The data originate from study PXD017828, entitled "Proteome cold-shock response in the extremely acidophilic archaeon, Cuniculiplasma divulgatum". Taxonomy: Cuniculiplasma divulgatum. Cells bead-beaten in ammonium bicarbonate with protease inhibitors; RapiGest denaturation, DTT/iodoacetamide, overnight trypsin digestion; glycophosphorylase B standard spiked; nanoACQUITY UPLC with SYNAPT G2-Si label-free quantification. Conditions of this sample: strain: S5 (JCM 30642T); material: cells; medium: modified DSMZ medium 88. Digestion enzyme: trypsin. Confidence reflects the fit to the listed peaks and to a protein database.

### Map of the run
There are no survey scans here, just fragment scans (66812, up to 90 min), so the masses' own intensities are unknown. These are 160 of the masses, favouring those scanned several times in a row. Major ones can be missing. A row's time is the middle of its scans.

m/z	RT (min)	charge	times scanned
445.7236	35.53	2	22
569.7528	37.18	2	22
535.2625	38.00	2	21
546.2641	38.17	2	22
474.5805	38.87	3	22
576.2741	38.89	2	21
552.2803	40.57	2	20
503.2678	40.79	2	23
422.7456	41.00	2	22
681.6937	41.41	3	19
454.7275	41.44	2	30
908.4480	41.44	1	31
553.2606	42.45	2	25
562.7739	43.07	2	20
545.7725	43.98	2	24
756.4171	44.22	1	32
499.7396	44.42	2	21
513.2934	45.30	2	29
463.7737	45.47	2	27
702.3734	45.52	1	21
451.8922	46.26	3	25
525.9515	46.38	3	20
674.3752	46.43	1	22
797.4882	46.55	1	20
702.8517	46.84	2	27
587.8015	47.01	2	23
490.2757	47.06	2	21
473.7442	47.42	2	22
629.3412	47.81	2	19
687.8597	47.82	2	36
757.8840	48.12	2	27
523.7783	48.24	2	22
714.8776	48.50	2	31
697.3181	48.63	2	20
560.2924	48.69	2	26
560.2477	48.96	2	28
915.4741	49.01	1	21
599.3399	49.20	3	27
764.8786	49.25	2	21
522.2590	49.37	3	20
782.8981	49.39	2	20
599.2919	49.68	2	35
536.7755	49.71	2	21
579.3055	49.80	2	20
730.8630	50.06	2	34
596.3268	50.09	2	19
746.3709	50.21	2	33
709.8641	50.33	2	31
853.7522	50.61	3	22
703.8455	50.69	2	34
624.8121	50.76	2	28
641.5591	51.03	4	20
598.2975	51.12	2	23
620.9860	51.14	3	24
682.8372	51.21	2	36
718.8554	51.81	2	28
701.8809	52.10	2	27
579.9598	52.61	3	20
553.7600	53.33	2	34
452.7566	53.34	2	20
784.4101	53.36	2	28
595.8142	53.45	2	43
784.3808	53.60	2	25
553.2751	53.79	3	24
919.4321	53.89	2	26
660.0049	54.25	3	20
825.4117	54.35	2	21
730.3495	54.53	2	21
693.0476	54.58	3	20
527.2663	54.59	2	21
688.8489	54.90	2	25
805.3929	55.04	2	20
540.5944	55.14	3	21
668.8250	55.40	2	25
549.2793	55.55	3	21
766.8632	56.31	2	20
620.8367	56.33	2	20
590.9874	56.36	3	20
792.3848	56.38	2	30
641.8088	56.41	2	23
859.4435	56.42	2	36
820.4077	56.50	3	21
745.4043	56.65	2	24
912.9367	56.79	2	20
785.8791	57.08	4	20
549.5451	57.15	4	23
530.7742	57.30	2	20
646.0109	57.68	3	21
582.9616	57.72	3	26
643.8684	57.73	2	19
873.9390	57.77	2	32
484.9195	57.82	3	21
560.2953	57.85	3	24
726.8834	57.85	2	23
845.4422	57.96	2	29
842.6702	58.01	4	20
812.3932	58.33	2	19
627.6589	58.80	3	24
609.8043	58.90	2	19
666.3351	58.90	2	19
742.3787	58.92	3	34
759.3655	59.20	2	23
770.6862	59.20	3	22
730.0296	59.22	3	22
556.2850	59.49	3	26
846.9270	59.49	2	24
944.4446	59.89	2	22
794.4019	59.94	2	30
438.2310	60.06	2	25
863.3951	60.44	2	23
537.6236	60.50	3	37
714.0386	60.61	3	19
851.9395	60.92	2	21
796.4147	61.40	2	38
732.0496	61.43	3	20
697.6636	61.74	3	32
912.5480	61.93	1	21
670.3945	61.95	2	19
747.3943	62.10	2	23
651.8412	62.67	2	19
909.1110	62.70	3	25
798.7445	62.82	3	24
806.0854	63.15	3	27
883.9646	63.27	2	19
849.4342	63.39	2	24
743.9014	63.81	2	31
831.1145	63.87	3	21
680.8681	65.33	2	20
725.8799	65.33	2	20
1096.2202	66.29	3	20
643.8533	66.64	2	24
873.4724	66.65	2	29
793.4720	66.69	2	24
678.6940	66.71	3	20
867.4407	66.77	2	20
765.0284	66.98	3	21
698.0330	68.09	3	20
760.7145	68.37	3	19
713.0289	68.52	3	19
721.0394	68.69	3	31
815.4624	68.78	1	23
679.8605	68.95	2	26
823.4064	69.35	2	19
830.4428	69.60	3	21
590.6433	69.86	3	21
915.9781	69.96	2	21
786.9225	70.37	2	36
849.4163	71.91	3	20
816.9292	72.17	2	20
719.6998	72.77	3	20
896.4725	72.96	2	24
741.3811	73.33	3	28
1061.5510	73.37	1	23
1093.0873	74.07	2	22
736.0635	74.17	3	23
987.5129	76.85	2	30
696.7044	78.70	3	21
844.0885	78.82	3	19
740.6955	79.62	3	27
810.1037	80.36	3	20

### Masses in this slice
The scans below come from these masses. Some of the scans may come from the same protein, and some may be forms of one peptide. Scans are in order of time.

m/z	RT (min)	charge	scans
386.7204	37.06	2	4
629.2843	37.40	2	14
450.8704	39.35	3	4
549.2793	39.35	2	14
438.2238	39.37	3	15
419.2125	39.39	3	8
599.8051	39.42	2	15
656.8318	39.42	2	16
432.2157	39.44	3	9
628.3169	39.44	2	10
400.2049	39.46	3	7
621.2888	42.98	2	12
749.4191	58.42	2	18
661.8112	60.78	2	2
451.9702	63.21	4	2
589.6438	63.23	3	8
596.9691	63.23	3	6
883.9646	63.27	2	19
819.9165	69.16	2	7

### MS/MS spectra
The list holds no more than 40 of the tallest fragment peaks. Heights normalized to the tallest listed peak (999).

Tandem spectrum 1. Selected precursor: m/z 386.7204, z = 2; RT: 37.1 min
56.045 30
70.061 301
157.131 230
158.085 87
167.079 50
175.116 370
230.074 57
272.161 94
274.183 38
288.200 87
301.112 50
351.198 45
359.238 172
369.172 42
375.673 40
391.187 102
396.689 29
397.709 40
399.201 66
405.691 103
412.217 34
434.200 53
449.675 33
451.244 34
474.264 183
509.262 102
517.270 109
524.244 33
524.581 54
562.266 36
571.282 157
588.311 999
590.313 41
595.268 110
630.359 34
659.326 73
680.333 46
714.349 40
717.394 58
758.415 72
Fragment matches: y1+ +R (175.116); y2+ +I (288.200); y3+ +A (359.238); y4+ +D (474.264); y5+ +N (588.311); y6++ +L (351.198); y5-NH3+ (571.282); a2+ (157.131); ND internal (230.074); NDA internal (301.112)
Sequence: ALNDAIR
Probability: 98%
From: Thermosome subunit alpha (CPM_1359, A0A1N5VEY8)

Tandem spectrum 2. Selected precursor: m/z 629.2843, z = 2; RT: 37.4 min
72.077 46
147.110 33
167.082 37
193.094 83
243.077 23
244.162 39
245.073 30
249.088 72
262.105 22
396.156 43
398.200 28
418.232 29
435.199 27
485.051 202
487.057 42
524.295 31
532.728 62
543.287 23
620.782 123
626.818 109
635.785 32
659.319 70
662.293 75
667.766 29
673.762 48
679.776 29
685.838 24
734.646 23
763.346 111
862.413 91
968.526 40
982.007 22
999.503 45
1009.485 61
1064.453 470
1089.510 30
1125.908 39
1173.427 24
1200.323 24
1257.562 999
Fragment matches: y1+ +K (147.110); y2+ +P (244.162); y6+ (662.293); y7+ +T (763.346); y8+ +V (862.413); y9+ +F (1009.485); b2+ +M[Oxidation]T (249.088); b3+ +F (396.156); precursor-NH3++ (620.782); precursor+ (1257.562)
Sequence: M[Oxidation]TFVTGC[Carbamidomethyl]SNPK
Probability: 99%
From: Thermosome subunit alpha (CPM_1359, A0A1N5VEY8)

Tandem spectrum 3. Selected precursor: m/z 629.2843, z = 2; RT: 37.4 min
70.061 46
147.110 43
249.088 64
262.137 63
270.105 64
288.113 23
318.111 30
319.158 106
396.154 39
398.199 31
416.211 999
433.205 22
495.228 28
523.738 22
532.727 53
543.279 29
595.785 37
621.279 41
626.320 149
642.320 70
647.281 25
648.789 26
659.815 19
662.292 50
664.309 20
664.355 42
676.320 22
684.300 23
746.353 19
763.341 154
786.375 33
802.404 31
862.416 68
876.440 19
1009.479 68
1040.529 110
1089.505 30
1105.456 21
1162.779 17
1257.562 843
The same precursor as scan 2 and at about the same time. Recurring here: that scan's b2+, b3+, y1+, y6+, y7+, y8+ and y9+.
Fragment matches: y1+ +K (147.110); y6+ (662.292); y7+ +T (763.341); y8+ +V (862.416); y9+ +F (1009.479); b2+ +M[Oxidation]T (249.088); b3+ +F (396.154); b4+ +V (495.228); precursor+ (1257.562)
Sequence: M[Oxidation]TFVTGC[Carbamidomethyl]SNPK
Probability: 90%
From: Thermosome subunit alpha (CPM_1359, A0A1N5VEY8)

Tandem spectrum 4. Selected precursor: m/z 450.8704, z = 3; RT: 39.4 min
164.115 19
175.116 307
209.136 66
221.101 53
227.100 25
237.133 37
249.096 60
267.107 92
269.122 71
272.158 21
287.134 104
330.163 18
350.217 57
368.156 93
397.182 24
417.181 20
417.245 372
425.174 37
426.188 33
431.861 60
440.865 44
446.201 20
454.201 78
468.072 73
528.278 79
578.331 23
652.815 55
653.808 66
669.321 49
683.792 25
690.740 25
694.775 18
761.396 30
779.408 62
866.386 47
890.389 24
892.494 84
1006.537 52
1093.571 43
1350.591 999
Fragment matches: no ion series assigned
Sequence: unassigned

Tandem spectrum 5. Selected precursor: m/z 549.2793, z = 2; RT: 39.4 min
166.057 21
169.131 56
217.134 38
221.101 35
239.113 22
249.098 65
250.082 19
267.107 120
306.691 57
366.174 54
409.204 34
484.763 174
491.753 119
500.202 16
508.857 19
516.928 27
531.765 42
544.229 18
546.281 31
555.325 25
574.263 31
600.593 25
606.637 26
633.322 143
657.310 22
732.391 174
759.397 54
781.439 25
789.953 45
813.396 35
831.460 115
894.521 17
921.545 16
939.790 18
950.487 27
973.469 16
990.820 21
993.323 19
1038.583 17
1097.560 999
Fragment matches: y5+ (633.322); y6+ +V (732.391); y7+ +V (831.460); y8++ +H (484.763); b2+ +EH (267.107); b3+ +V (366.174); b2-H2O+ (249.098); a2+ (239.113); precursor+ (1097.560)
Sequence: EHVVSEIER
Probability: 99%
From: Thermosome subunit alpha (CPM_1359, A0A1N5VEY8)

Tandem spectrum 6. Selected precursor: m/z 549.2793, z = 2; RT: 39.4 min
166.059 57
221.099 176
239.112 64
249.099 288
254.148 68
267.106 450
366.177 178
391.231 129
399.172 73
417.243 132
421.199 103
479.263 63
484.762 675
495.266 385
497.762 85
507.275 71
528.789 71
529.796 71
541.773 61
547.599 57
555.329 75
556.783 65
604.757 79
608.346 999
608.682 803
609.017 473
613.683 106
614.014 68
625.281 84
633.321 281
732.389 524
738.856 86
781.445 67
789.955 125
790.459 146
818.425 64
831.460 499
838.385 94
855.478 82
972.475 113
Same precursor as scan 5 and at about the same time. Recurring here: scan 5's b2+, b3+, y5+, y6+, y7+ and y8++.
Fragment matches: y3+ +IER (417.243); y5+ +SE (633.321); y6+ +V (732.389); y7+ +V (831.460); y8++ +H (484.762); b2+ +EH (267.106); b3+ +V (366.177); b2-H2O+ (249.099); a2+ (239.112)
Sequence: EHVVSEIER
Probability: 99%
From: Thermosome subunit alpha (CPM_1359, A0A1N5VEY8)

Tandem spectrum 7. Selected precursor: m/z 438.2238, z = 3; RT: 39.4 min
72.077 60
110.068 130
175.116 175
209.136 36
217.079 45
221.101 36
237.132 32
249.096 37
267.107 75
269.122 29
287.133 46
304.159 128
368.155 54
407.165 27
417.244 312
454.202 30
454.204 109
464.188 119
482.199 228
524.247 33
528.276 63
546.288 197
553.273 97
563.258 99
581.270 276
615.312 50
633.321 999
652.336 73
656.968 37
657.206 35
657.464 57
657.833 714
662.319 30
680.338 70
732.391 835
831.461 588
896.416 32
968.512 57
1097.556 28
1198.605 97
Compared with scan 5, the neutral mass is about 215.11 Da heavier. Shared peaks include that scan's y5+, y6+ and y7+. Moved by the same mass: that scan's b3+ to 581.270 (b6+ here).
Fragment matches: y1+ +R (175.116); y2+ +E (304.159); y3+ +I (417.244); y4+ +E (546.288); y5+ +S (633.321); y6+ +V (732.391); y7+ +V (831.461); y8+ +H (968.512); y9+ +E (1097.556); y10+ +T (1198.605); b5+ (482.199); b6+ +V (581.270); b7+ +V (680.338); b9+ +SE (896.416); y2-NH3+ (287.133); y4-H2O+ (528.276); y5-H2O+ (615.312); b5-H2O+ (464.188); b6-H2O+ (563.258); b7-H2O+ (662.319); a5+ (454.204); a6+ (553.273); EH internal (267.107); TEH internal (368.155); H immonium (110.068)
Sequence: GGTEHVVSEIER
Probability: 99%
From: Thermosome subunit alpha (CPM_1359, A0A1N5VEY8)

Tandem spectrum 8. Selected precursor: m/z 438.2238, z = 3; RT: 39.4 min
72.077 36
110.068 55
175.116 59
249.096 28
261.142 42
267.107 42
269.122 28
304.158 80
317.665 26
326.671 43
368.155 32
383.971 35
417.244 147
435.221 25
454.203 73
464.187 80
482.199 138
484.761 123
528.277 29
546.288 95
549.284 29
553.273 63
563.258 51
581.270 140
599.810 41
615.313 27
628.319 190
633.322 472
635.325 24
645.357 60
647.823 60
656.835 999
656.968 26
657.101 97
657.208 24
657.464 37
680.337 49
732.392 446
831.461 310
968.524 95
The same precursor as scan 7 and at about the same time. Recurring here: that scan's y1+, y2+, y3+, y4+, y5+, y6+, y7+ and y8+.
Fragment matches: y1+ +R (175.116); y2+ +E (304.158); y3+ +I (417.244); y4+ +E (546.288); y5+ +S (633.322); y6+ +V (732.392); y7+ +V (831.461); y8+ +H (968.524); y8++ (484.761); y9++ +E (549.284); y10++ +T (599.810); y11++ +G (628.319); b5+ (482.199); b6+ +V (581.270); b7+ +V (680.337); y4-H2O+ (528.277); y5-H2O+ (615.313); b5-H2O+ (464.187); b6-H2O+ (563.258); a5+ (454.203); a6+ (553.273); EH internal (267.107); TEH internal (368.155)
Sequence: GGTEHVVSEIER
Probability: 99%
From: Thermosome subunit alpha (CPM_1359, A0A1N5VEY8)

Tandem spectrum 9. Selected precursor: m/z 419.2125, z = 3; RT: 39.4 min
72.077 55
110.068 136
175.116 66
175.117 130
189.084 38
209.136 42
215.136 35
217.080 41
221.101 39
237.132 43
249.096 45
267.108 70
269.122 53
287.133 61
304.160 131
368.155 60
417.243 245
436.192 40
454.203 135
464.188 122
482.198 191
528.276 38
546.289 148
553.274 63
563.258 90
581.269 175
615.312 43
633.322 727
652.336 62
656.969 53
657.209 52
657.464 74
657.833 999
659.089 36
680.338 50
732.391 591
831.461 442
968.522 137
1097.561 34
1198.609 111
Relative to scan 7, the neutral mass is about 57.03 Da lighter. Recurring here: scan 7's y3+, y4+, y5+, y6+, y7+, y8+, y9+ and y10+.
Fragment matches: y1+ +R (175.117); y2+ +E (304.160); y3+ +I (417.243); y4+ +E (546.289); y5+ +S (633.322); y6+ +V (732.391); y7+ +V (831.461); y8+ +H (968.522); y9+ +E (1097.561); y10+ +T (1198.609); y2-NH3+ (287.133); y4-H2O+ (528.276); y5-H2O+ (615.312); EH internal (267.108); TEH internal (368.155)
Sequence: GTEHVVSEIER
Probability: 99%
From: Thermosome subunit alpha (CPM_1359, A0A1N5VEY8)

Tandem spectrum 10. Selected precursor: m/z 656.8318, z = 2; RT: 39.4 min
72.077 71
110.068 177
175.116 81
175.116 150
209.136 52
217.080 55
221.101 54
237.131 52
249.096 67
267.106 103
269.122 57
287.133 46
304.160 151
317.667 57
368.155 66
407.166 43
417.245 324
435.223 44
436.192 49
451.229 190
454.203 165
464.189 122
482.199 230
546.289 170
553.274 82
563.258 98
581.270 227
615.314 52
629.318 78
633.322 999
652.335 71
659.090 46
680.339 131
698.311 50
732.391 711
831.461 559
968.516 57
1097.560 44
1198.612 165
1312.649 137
The same neutral mass as scan 7, in a different charge state and at about the same time. The peaks in common include scan 7's y3+, y4+, y5+, y6+, y7+, y8+, y9+ and y10+.
Fragment matches: y1+ +R (175.116); y2+ +E (304.160); y3+ +I (417.245); y4+ +E (546.289); y5+ +S (633.322); y6+ +V (732.391); y7+ +V (831.461); y8+ +H (968.516); y9+ +E (1097.560); y10+ +T (1198.612); b5+ (482.199); b6+ +V (581.270); b7+ +V (680.339); y2-NH3+ (287.133); y5-H2O+ (615.314); b5-H2O+ (464.189); b6-H2O+ (563.258); a5+ (454.203); a6+ (553.274); precursor+ (1312.649); SE internal (217.080); TEH internal (368.155); H immonium (110.068)
Sequence: GGTEHVVSEIER
Probability: 99%
From: Thermosome subunit alpha (CPM_1359, A0A1N5VEY8)

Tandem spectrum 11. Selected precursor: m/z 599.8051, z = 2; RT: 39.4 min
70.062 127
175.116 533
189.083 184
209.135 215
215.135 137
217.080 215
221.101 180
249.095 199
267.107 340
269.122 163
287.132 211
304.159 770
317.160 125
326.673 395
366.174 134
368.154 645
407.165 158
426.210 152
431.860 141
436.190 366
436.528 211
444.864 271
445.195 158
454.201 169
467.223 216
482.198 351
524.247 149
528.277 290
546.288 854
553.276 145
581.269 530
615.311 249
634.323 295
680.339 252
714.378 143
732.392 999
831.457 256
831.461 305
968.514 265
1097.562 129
Compared with scan 9, this peptide measures about 57.02 Da lighter. Shared peaks include scan 9's y1+, y2+, y4+, y6+, y7+, y8+ and y9+.
Fragment matches: y1+ +R (175.116); y2+ +E (304.159); y4+ +EI (546.288); y5++ +S (317.160); y6+ +V (732.392); y7+ +V (831.457); y8+ +H (968.514); y9+ +E (1097.562); b3+ +TEH (368.154); b4+ +V (467.223); y2-NH3+ (287.132); y4-H2O+ (528.277); y5-H2O+ (615.311); y6-H2O+ (714.378); SE internal (217.080); EH-H2O internal (249.095); EH internal (267.107); EHV internal (366.174)
Sequence: TEHVVSEIER
Probability: 99%
From: Thermosome subunit alpha (CPM_1359, A0A1N5VEY8)

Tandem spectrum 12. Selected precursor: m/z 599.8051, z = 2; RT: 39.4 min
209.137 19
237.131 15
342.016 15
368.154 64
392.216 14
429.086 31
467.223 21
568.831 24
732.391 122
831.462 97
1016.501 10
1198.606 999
Same precursor as scan 11 and at about the same time. Recurring here: scan 11's b3+, b4+, y6+ and y7+.
Fragment matches: y6+ (732.391); y7+ +V (831.462); b3+ +TEH (368.154); b4+ +V (467.223); precursor+ (1198.606)
Sequence: TEHVVSEIER
Probability: 60%
From: Thermosome subunit alpha (CPM_1359, A0A1N5VEY8), if the peptide is right

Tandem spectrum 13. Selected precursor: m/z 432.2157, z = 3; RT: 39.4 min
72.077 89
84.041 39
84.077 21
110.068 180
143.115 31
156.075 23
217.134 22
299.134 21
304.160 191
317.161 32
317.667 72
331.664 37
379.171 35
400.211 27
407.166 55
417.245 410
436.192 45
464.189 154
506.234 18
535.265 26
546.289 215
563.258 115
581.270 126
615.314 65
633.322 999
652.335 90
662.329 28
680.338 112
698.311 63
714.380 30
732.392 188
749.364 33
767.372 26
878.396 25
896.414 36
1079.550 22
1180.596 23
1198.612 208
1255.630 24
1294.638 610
Fragment matches: no ion series assigned
Sequence: unknown

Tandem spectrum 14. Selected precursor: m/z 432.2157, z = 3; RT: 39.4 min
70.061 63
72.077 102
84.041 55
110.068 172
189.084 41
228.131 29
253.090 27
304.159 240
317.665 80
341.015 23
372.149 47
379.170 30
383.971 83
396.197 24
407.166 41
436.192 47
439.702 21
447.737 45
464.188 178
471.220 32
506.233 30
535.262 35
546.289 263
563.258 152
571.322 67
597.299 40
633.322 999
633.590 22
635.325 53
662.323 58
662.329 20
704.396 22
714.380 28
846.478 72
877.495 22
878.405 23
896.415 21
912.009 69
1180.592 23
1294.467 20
Relative to scan 10, the neutral mass is about 18.02 Da lighter. Recurring here: that scan's y2+, y4+ and y5+. Moved by the same mass: scan 10's b6+ to 563.258, b7+ to 662.323, y10+ to 1180.592.
Fragment matches: y2+ +ER (304.159); y4+ +EI (546.289); y5+ +S (633.322); y10+ (1180.592); b5+ (464.188); b6+ +V (563.258); b7+ +V (662.323); b9+ +SE (878.405); b9++ (439.702); y6-H2O+ (714.380); a5+ (436.192); a6+ (535.262); GT[Dehydrated]EH internal (407.166)
Sequence: GGT[Dehydrated]EHVVSEIER
Probability: 55%
Next best: GGTE[Dehydrated]HVVSEIER, probability 35%
From: Thermosome subunit alpha (CPM_1359, A0A1N5VEY8)

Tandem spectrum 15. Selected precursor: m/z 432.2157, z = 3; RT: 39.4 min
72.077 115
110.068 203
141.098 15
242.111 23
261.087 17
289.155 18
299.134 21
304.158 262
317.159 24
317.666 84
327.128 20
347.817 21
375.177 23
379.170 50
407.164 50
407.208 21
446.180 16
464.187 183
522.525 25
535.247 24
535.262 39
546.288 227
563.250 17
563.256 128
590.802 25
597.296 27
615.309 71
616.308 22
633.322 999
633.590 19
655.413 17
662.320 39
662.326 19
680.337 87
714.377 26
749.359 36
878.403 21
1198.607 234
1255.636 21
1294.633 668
Fragment matches: no ion series assigned
Sequence: unknown

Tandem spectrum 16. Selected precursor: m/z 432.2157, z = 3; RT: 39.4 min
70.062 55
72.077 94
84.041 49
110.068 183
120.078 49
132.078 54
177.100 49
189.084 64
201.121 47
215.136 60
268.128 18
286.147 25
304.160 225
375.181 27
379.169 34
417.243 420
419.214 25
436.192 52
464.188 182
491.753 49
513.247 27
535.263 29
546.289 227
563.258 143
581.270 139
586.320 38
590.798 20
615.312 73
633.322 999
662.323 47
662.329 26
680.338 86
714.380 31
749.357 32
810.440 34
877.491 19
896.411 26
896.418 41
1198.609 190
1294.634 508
Against scan 10, the neutral mass is about 18.02 Da lighter. The peaks in common include scan 10's y2+, y3+, y4+ and y5+. Moved by the same mass: that scan's b6+ to 563.258, b7+ to 662.323.
Fragment matches: y2+ +ER (304.160); y3+ +I (417.243); y4+ +E (546.289); y5+ +S (633.322); y10++ (590.798); b5+ (464.188); b6+ +V (563.258); b7+ +V (662.323); b8+ +S (749.357); b8++ (375.181); y2-H2O+ (286.147); y5-H2O+ (615.312); y6-H2O+ (714.380); a5+ (436.192); a6+ (535.263); precursor+ (1294.634)
Sequence: GGT[Dehydrated]EHVVSEIER
Probability: 50%
Next best: GGTE[Dehydrated]HVVSEIER, probability 30%
From: Thermosome subunit alpha (CPM_1359, A0A1N5VEY8)

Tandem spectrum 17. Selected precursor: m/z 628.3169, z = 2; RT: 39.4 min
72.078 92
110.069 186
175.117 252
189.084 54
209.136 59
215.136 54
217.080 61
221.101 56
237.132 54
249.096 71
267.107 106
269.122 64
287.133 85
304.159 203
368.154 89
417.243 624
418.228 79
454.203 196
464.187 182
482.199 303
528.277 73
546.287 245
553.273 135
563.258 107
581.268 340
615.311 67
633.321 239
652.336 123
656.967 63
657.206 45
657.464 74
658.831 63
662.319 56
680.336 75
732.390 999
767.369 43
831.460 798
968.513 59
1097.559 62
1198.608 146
Same neutral mass as scan 9, in a different charge state and at about the same time. Shared peaks include that scan's y3+, y4+, y5+, y6+, y7+, y8+, y9+ and y10+.
Fragment matches: y1+ +R (175.117); y2+ +E (304.159); y3+ +I (417.243); y4+ +E (546.287); y5+ +S (633.321); y6+ +V (732.390); y7+ +V (831.460); y8+ +H (968.513); y9+ +E (1097.559); y10+ +T (1198.608); y2-NH3+ (287.133); y4-H2O+ (528.277); y5-H2O+ (615.311); SE internal (217.080); EH-H2O internal (249.096); EH internal (267.107); TEH internal (368.154); H immonium (110.069)
Sequence: GTEHVVSEIER
Probability: 99%
From: Thermosome subunit alpha (CPM_1359, A0A1N5VEY8)

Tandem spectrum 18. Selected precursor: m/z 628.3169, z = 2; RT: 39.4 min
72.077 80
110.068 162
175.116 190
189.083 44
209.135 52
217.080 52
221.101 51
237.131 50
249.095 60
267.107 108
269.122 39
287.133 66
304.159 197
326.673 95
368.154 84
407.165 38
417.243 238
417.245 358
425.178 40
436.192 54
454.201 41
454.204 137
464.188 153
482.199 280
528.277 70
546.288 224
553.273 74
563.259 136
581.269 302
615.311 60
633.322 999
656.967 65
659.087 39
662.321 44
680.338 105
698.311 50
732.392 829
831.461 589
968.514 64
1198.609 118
Same precursor as scan 17 and at about the same time. The peaks in common include that scan's y2+, y3+, y4+, y5+, y6+, y7+, y8+ and y10+.
Fragment matches: y1+ +R (175.116); y2+ +E (304.159); y3+ +I (417.245); y4+ +E (546.288); y5+ +S (633.322); y6+ +V (732.392); y7+ +V (831.461); y8+ +H (968.514); y10+ +TE (1198.609); b4+ (425.178); y2-NH3+ (287.133); y4-H2O+ (528.277); y5-H2O+ (615.311); b4-H2O+ (407.165); EH internal (267.107); TEH internal (368.154)
Sequence: GTEHVVSEIER
Probability: 99%
From: Thermosome subunit alpha (CPM_1359, A0A1N5VEY8)

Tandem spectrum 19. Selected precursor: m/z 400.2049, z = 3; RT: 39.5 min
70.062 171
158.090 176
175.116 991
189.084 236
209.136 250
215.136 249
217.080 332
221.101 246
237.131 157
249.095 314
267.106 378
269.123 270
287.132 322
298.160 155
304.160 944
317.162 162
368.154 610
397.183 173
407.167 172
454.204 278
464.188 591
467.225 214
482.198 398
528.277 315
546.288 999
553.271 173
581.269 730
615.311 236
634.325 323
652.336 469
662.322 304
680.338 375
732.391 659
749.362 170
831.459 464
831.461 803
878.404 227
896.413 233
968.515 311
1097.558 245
The same neutral mass as scan 11, at another charge and at about the same time. The peaks in common include that scan's y1+, y2+, y4+, y5++, y6+, y7+, y8+ and y9+.
Fragment matches: y1+ +R (175.116); y2+ +E (304.160); y4+ +EI (546.288); y5++ +S (317.162); y6+ +V (732.391); y7+ +V (831.459); y8+ +H (968.515); y9+ +E (1097.558); b3+ +TEH (368.154); b4+ +V (467.225); y1-NH3+ (158.090); y2-NH3+ (287.132); y4-H2O+ (528.277); y5-H2O+ (615.311); SE internal (217.080); EH internal (267.106)
Sequence: TEHVVSEIER
Probability: 99%
From: Thermosome subunit alpha (CPM_1359, A0A1N5VEY8)

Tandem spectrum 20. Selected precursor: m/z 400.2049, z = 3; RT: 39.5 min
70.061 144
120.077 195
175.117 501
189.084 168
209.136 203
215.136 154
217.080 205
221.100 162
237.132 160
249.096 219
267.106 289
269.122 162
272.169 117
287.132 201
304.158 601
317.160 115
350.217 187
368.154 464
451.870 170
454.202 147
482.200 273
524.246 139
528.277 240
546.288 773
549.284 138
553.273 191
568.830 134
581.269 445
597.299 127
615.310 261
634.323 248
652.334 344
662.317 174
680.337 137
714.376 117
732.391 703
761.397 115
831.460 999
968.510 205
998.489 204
The same precursor as scan 19 and at about the same time. Recurring here: scan 19's b3+, y1+, y2+, y4+, y5++, y6+, y7+ and y8+.
Fragment matches: y1+ +R (175.117); y2+ +E (304.158); y4+ +EI (546.288); y5++ +S (317.160); y6+ +V (732.391); y7+ +V (831.460); y8+ +H (968.510); y9++ +E (549.284); b3+ +TEH (368.154); y2-NH3+ (287.132); y4-H2O+ (528.277); y5-H2O+ (615.310); y6-H2O+ (714.376); SE-CO internal (189.084); SE internal (217.080); HV internal (237.132); EH-H2O internal (249.096); EH internal (267.106)
Sequence: TEHVVSEIER
Probability: 99%
From: Thermosome subunit alpha (CPM_1359, A0A1N5VEY8)

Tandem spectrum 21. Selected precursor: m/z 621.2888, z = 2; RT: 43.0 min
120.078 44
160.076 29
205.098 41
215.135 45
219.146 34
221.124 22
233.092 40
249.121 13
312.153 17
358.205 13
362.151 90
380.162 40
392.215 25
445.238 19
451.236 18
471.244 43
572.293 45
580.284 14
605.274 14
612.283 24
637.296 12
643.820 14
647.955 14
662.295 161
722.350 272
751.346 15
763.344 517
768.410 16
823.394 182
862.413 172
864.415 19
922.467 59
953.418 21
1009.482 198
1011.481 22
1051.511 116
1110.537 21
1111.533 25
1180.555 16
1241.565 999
Against scan 2, the neutral mass is about 15.99 Da lighter. Recurring here: scan 2's y6+, y7+, y8+ and y9+. Moved by the same mass: that scan's b2+ to 233.092, b3+ to 380.162.
Fragment matches: y3+ +NPK (358.205); y4+ +S (445.238); y5+ +C[Carbamidomethyl] (605.274); y6+ +G (662.295); y7+ +T (763.344); y8+ +V (862.413); y9+ +F (1009.482); y10+ +T (1110.537); b2+ +MT (233.092); b3+ +F (380.162); b5+ +VT (580.284); b6+ +G (637.296); b3-H2O+ (362.151); a2+ (205.098); precursor-H2O++ (612.283); precursor+ (1241.565); F immonium (120.078); y10+ 13C (1111.533)
Sequence: MTFVTGC[Carbamidomethyl]SNPK
Probability: 99%
From: Thermosome subunit alpha (CPM_1359, A0A1N5VEY8)

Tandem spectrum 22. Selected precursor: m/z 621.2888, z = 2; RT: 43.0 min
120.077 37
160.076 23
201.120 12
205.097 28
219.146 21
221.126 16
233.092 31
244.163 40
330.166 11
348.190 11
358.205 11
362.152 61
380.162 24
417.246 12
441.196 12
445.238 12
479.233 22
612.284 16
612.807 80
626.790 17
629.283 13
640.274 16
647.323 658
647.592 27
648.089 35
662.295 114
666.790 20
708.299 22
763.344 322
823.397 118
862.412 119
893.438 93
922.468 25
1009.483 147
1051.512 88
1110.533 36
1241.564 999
Same precursor as scan 21 and at about the same time. Shared peaks include that scan's b3+, y3+, y4+, y6+, y7+, y8+, y9+ and y10+.
Fragment matches: y2+ +PK (244.163); y3+ +N (358.205); y4+ +S (445.238); y6+ +GC[Carbamidomethyl] (662.295); y7+ +T (763.344); y8+ +V (862.412); y9+ +F (1009.483); y10+ +T (1110.533); b2+ +MT (233.092); b3+ +F (380.162); b4+ +V (479.233); b3-H2O+ (362.152); a2+ (205.097); precursor-H2O++ (612.284); precursor+ (1241.564); TFV internal (348.190)
Sequence: MTFVTGC[Carbamidomethyl]SNPK
Probability: 99%
From: Thermosome subunit alpha (CPM_1359, A0A1N5VEY8)

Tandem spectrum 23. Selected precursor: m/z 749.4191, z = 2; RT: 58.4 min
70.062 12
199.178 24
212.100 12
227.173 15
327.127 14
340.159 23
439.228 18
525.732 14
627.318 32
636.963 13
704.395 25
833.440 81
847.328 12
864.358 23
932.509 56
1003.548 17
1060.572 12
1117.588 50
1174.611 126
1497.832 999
Fragment matches: y6+ (704.395); y7+ +E (833.440); y8+ +V (932.509); y9+ +A (1003.548); y10+ +G (1060.572); y11+ +G (1117.588); y12+ +G (1174.611); precursor+ (1497.832); PGGGAV internal (439.228)
Sequence: ILPGGGAVESELSLR
Probability: 99%
From: Thermosome subunit alpha (CPM_1359, A0A1N5VEY8)

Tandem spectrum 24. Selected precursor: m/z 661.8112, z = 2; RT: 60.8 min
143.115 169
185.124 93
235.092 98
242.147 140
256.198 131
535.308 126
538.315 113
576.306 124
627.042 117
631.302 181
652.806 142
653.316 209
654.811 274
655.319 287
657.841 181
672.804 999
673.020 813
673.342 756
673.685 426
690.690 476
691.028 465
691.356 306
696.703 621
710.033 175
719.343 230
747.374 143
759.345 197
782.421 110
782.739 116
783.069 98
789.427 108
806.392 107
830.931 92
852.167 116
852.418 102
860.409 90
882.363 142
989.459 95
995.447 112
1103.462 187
Fragment matches: y2+ +DT (235.092); b2+ +IQ (242.147); b7+ (860.409); b8+ +E (989.459); precursor-H2O++ (652.806)
Sequence: IQDFLDQEVDT
Probability: 70%
From: Thermosome subunit alpha (CPM_1359, A0A1N5VEY8), if the peptide is right

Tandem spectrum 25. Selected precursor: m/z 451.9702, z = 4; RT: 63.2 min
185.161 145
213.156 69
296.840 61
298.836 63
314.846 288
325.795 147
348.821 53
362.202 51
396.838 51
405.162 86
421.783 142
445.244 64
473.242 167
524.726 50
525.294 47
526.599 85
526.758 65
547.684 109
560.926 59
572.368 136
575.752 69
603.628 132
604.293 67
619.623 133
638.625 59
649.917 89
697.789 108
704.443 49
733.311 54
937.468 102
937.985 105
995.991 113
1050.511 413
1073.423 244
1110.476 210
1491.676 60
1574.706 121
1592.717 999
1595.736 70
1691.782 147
Fragment matches: no ion series assigned
Sequence: no confident match

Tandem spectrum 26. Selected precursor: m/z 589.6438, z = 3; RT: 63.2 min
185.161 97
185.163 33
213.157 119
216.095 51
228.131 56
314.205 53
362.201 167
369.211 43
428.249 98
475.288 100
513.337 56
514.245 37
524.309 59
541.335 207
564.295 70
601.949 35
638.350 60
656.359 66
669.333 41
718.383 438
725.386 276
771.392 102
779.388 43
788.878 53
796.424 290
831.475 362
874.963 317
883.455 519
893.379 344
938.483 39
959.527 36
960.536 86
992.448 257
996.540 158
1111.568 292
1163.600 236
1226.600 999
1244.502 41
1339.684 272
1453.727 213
Fragment matches: y4+ (362.201); y5+ +L (475.288); y6+ +Y (638.350); y7+ +S (725.386); y8+ +A (796.424); y9+ +S (883.455); y10+ +L (996.540); y11+ +D (1111.568); y12+ +D (1226.600); y13+ +L (1339.684); y14+ +N (1453.727); b2+ +LV (213.157); b3+ +T (314.205); b4+ +N (428.249); b5+ +L (541.335); b6+ +D (656.359); b7+ +D (771.392); y8-NH3+ (779.388); b5-NH3+ (524.309); a2+ (185.163)
Sequence: LVTNLDDLSASYLGSAK
Probability: 99%
From: Thermosome subunit alpha (CPM_1359, A0A1N5VEY8)

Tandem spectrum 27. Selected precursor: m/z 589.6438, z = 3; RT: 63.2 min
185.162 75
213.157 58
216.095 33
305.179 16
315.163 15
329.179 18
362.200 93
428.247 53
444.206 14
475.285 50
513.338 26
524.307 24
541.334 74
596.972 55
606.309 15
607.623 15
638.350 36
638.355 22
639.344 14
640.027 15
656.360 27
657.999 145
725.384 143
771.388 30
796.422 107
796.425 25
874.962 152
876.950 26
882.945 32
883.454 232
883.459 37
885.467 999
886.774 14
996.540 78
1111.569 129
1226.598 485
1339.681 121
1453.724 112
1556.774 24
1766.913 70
Same precursor as scan 26 and at about the same time. The peaks in common include scan 26's y7+, y8+, y9+, y10+, y11+, y12+, y13+ and y14+.
Fragment matches: y3+ +SAK (305.179); y4+ +G (362.200); y5+ +L (475.285); y6+ +Y (638.350); y7+ +S (725.384); y8+ +A (796.422); y9+ +S (883.454); y10+ +L (996.540); y11+ +D (1111.569); y12+ +D (1226.598); y13+ +L (1339.681); y14+ +N (1453.724); b2+ +LV (213.157); b4+ +TN (428.247); b5+ +L (541.334); b6+ +D (656.360); b7+ +D (771.388); b5-NH3+ (524.307); b6-NH3+ (639.344); a2+ (185.162); a5+ (513.338); precursor+ (1766.913); TNLD internal (444.206)
Sequence: LVTNLDDLSASYLGSAK
Probability: 99%
From: Thermosome subunit alpha (CPM_1359, A0A1N5VEY8)

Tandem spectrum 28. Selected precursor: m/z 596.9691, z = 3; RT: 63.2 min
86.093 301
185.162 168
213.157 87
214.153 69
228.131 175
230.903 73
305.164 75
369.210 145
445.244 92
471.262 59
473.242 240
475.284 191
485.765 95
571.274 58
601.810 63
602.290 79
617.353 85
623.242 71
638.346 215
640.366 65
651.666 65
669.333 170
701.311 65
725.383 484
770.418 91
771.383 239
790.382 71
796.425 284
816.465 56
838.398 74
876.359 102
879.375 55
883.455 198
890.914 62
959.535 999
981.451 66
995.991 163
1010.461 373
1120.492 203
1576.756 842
Fragment matches: y5+ (475.284); y6+ +Y (638.346); y7+ +S (725.383); y8+ +A (796.425); y9+ +S (883.455); y15+ (1576.756); y16++ +V (838.398); b2+ +LV (213.157); a2+ (185.162)
Sequence: LVTNLDDLSASYLGSAK with a sodium ion in place of a proton (+21.982 Da); the site is not settled
Probability: 40%
From: Thermosome subunit alpha (CPM_1359, A0A1N5VEY8), if the peptide is right

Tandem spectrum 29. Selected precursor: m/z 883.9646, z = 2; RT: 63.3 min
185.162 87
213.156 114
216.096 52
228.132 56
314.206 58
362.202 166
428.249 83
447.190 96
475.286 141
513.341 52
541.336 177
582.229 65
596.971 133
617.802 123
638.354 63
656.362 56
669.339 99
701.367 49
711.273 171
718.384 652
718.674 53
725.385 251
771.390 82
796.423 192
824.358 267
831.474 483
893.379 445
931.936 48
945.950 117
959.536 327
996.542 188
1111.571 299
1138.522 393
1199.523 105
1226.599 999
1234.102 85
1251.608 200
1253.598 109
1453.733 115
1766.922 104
Same neutral mass as scan 26, at another charge and at about the same time. Recurring here: scan 26's y5+, y6+, y7+, y8+, y10+, y11+, y12+ and y14+.
Fragment matches: y4+ (362.202); y5+ +L (475.286); y6+ +Y (638.354); y7+ +S (725.385); y8+ +A (796.423); y10+ +LS (996.542); y11+ +D (1111.571); y12+ +D (1226.599); y14+ +NL (1453.733); b2+ +LV (213.156); b3+ +T (314.206); b4+ +N (428.249); b5+ +L (541.336); b6+ +D (656.362); b7+ +D (771.390); a2+ (185.162); a5+ (513.341); precursor+ (1766.922)
Sequence: LVTNLDDLSASYLGSAK
Probability: 99%
From: Thermosome subunit alpha (CPM_1359, A0A1N5VEY8)

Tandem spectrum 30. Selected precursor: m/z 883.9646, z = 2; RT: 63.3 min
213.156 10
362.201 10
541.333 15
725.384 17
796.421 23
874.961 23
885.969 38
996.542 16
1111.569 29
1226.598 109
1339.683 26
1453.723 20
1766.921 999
The same precursor as scan 29 and at about the same time. Recurring here: that scan's b5+, y4+, y7+, y8+, y10+, y11+, y12+ and y14+.
Fragment matches: y4+ (362.201); y7+ +SYL (725.384); y8+ +A (796.421); y10+ +LS (996.542); y11+ +D (1111.569); y12+ +D (1226.598); y13+ +L (1339.683); y14+ +N (1453.723); b2+ +LV (213.156); b5+ +TNL (541.333); precursor-H2O++ (874.961); precursor+ (1766.921)
Sequence: LVTNLDDLSASYLGSAK
Probability: 99%
From: Thermosome subunit alpha (CPM_1359, A0A1N5VEY8)

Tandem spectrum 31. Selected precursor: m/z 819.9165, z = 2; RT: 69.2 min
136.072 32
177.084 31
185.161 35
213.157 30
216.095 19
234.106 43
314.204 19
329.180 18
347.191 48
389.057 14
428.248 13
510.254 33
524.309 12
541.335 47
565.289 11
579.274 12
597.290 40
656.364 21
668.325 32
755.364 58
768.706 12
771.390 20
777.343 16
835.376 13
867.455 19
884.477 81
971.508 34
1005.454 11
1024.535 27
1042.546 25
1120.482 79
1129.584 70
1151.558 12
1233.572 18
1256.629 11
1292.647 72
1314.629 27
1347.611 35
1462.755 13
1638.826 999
Relative to scan 26, this peptide measures about 128.09 Da lighter. Shared peaks include scan 26's b2+, b3+, b4+, b5+, b6+ and b7+. Moved by the same mass: scan 26's y4+ to 234.106 (y3+ here), y5+ to 347.191 (y4+ here), y6+ to 510.254 (y5+ here), y7+ to 597.290 (y6+ here), y8+ to 668.325 (y7+ here).
Fragment matches: y2+ +SA (177.084); y3+ +G (234.106); y4+ +L (347.191); y5+ +Y (510.254); y6+ +S (597.290); y7+ +A (668.325); y8+ +S (755.364); b2+ +LV (213.157); b3+ +T (314.204); b4+ +N (428.248); b5+ +L (541.335); b6+ +D (656.364); b7+ +D (771.390); b8+ +L (884.477); b9+ +S (971.508); b10+ +A (1042.546); b11+ +S (1129.584); b12+ +Y (1292.647); b14+ +LG (1462.755); y3-H2O+ (216.095); y4-H2O+ (329.180); y6-H2O+ (579.274); b5-NH3+ (524.309); b8-NH3+ (867.455); b10-H2O+ (1024.535); a2+ (185.161); precursor+ (1638.826)
Sequence: LVTNLDDLSASYLGSA
Probability: 99%
From: Thermosome subunit alpha (CPM_1359, A0A1N5VEY8)

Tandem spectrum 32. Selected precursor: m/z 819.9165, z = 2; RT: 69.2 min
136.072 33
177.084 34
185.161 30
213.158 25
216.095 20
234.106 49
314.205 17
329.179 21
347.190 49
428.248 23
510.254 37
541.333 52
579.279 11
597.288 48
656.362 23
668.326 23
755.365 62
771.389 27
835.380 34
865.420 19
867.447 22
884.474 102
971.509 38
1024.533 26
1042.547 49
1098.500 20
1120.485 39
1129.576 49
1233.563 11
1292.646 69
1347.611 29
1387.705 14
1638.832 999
Same precursor as scan 31 and at about the same time. The peaks in common include scan 31's b12+, y2+, y3+, y4+, y5+, y6+, y7+ and y8+.
Fragment matches: y2+ +SA (177.084); y3+ +G (234.106); y4+ +L (347.190); y5+ +Y (510.254); y6+ +S (597.288); y7+ +A (668.326); y8+ +S (755.365); y11+ +DDL (1098.500); b2+ +LV (213.158); b3+ +T (314.205); b4+ +N (428.248); b5+ +L (541.333); b6+ +D (656.362); b7+ +D (771.389); b8+ +L (884.474); b9+ +S (971.509); b10+ +A (1042.547); b11+ +S (1129.576); b12+ +Y (1292.646); y3-H2O+ (216.095); y4-H2O+ (329.179); y6-H2O+ (579.279); b8-NH3+ (867.447); b10-H2O+ (1024.533); b13-H2O+ (1387.705); a2+ (185.161); precursor+ (1638.832)
Sequence: LVTNLDDLSASYLGSA
Probability: 99%
From: Thermosome subunit alpha (CPM_1359, A0A1N5VEY8)

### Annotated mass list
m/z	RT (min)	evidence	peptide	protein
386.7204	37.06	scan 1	ALNDAIR	Thermosome subunit alpha (A0A1N5VEY8)
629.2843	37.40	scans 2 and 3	M[Oxidation]TFVTGC[Carbamidomethyl]SNPK	Thermosome subunit alpha (A0A1N5VEY8)
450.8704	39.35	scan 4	no label	-
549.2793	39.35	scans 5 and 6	EHVVSEIER	Thermosome subunit alpha (A0A1N5VEY8)
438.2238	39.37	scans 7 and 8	GGTEHVVSEIER	Thermosome subunit alpha (A0A1N5VEY8)
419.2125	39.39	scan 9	GTEHVVSEIER	Thermosome subunit alpha (A0A1N5VEY8)
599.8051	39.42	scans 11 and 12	TEHVVSEIER	Thermosome subunit alpha (A0A1N5VEY8)
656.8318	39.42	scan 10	GGTEHVVSEIER	Thermosome subunit alpha (A0A1N5VEY8)
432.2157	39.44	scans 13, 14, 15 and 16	GGT[Dehydrated]EHVVSEIER (site uncertain)	Thermosome subunit alpha (A0A1N5VEY8)
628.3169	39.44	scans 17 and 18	GTEHVVSEIER	Thermosome subunit alpha (A0A1N5VEY8)
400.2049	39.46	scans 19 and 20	TEHVVSEIER	Thermosome subunit alpha (A0A1N5VEY8)
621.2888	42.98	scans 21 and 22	MTFVTGC[Carbamidomethyl]SNPK	Thermosome subunit alpha (A0A1N5VEY8)
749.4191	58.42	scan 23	ILPGGGAVESELSLR	Thermosome subunit alpha (A0A1N5VEY8)
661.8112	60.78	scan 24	IQDFLDQEVDT (uncertain)	Thermosome subunit alpha (A0A1N5VEY8), if the peptide is right
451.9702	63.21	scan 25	no label	-
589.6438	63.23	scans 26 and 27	LVTNLDDLSASYLGSAK	Thermosome subunit alpha (A0A1N5VEY8)
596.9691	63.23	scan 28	LVTNLDDLSASYLGSAK + a sodium ion in place of a proton (+21.982 Da) (site open) (only a guess)	Thermosome subunit alpha (A0A1N5VEY8), if the peptide is right
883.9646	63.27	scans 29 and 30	LVTNLDDLSASYLGSAK	Thermosome subunit alpha (A0A1N5VEY8)
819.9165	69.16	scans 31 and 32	LVTNLDDLSASYLGSA	Thermosome subunit alpha (A0A1N5VEY8)

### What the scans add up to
- Scans 1, 2, 3, 5, 6, 7, 8, 9, 10, 11, 14, 16, 17, 18, 19, 20, 21, 22, 23, 26, 27, 29, 30, 31 and 32: 9 peptides of Thermosome subunit alpha (CPM_1359, A0A1N5VEY8). These scans cover residues 329-345, 357-367, 375-393 and 404-418 of its 546 residues. Scans 12, 24 and 28 may belong here too.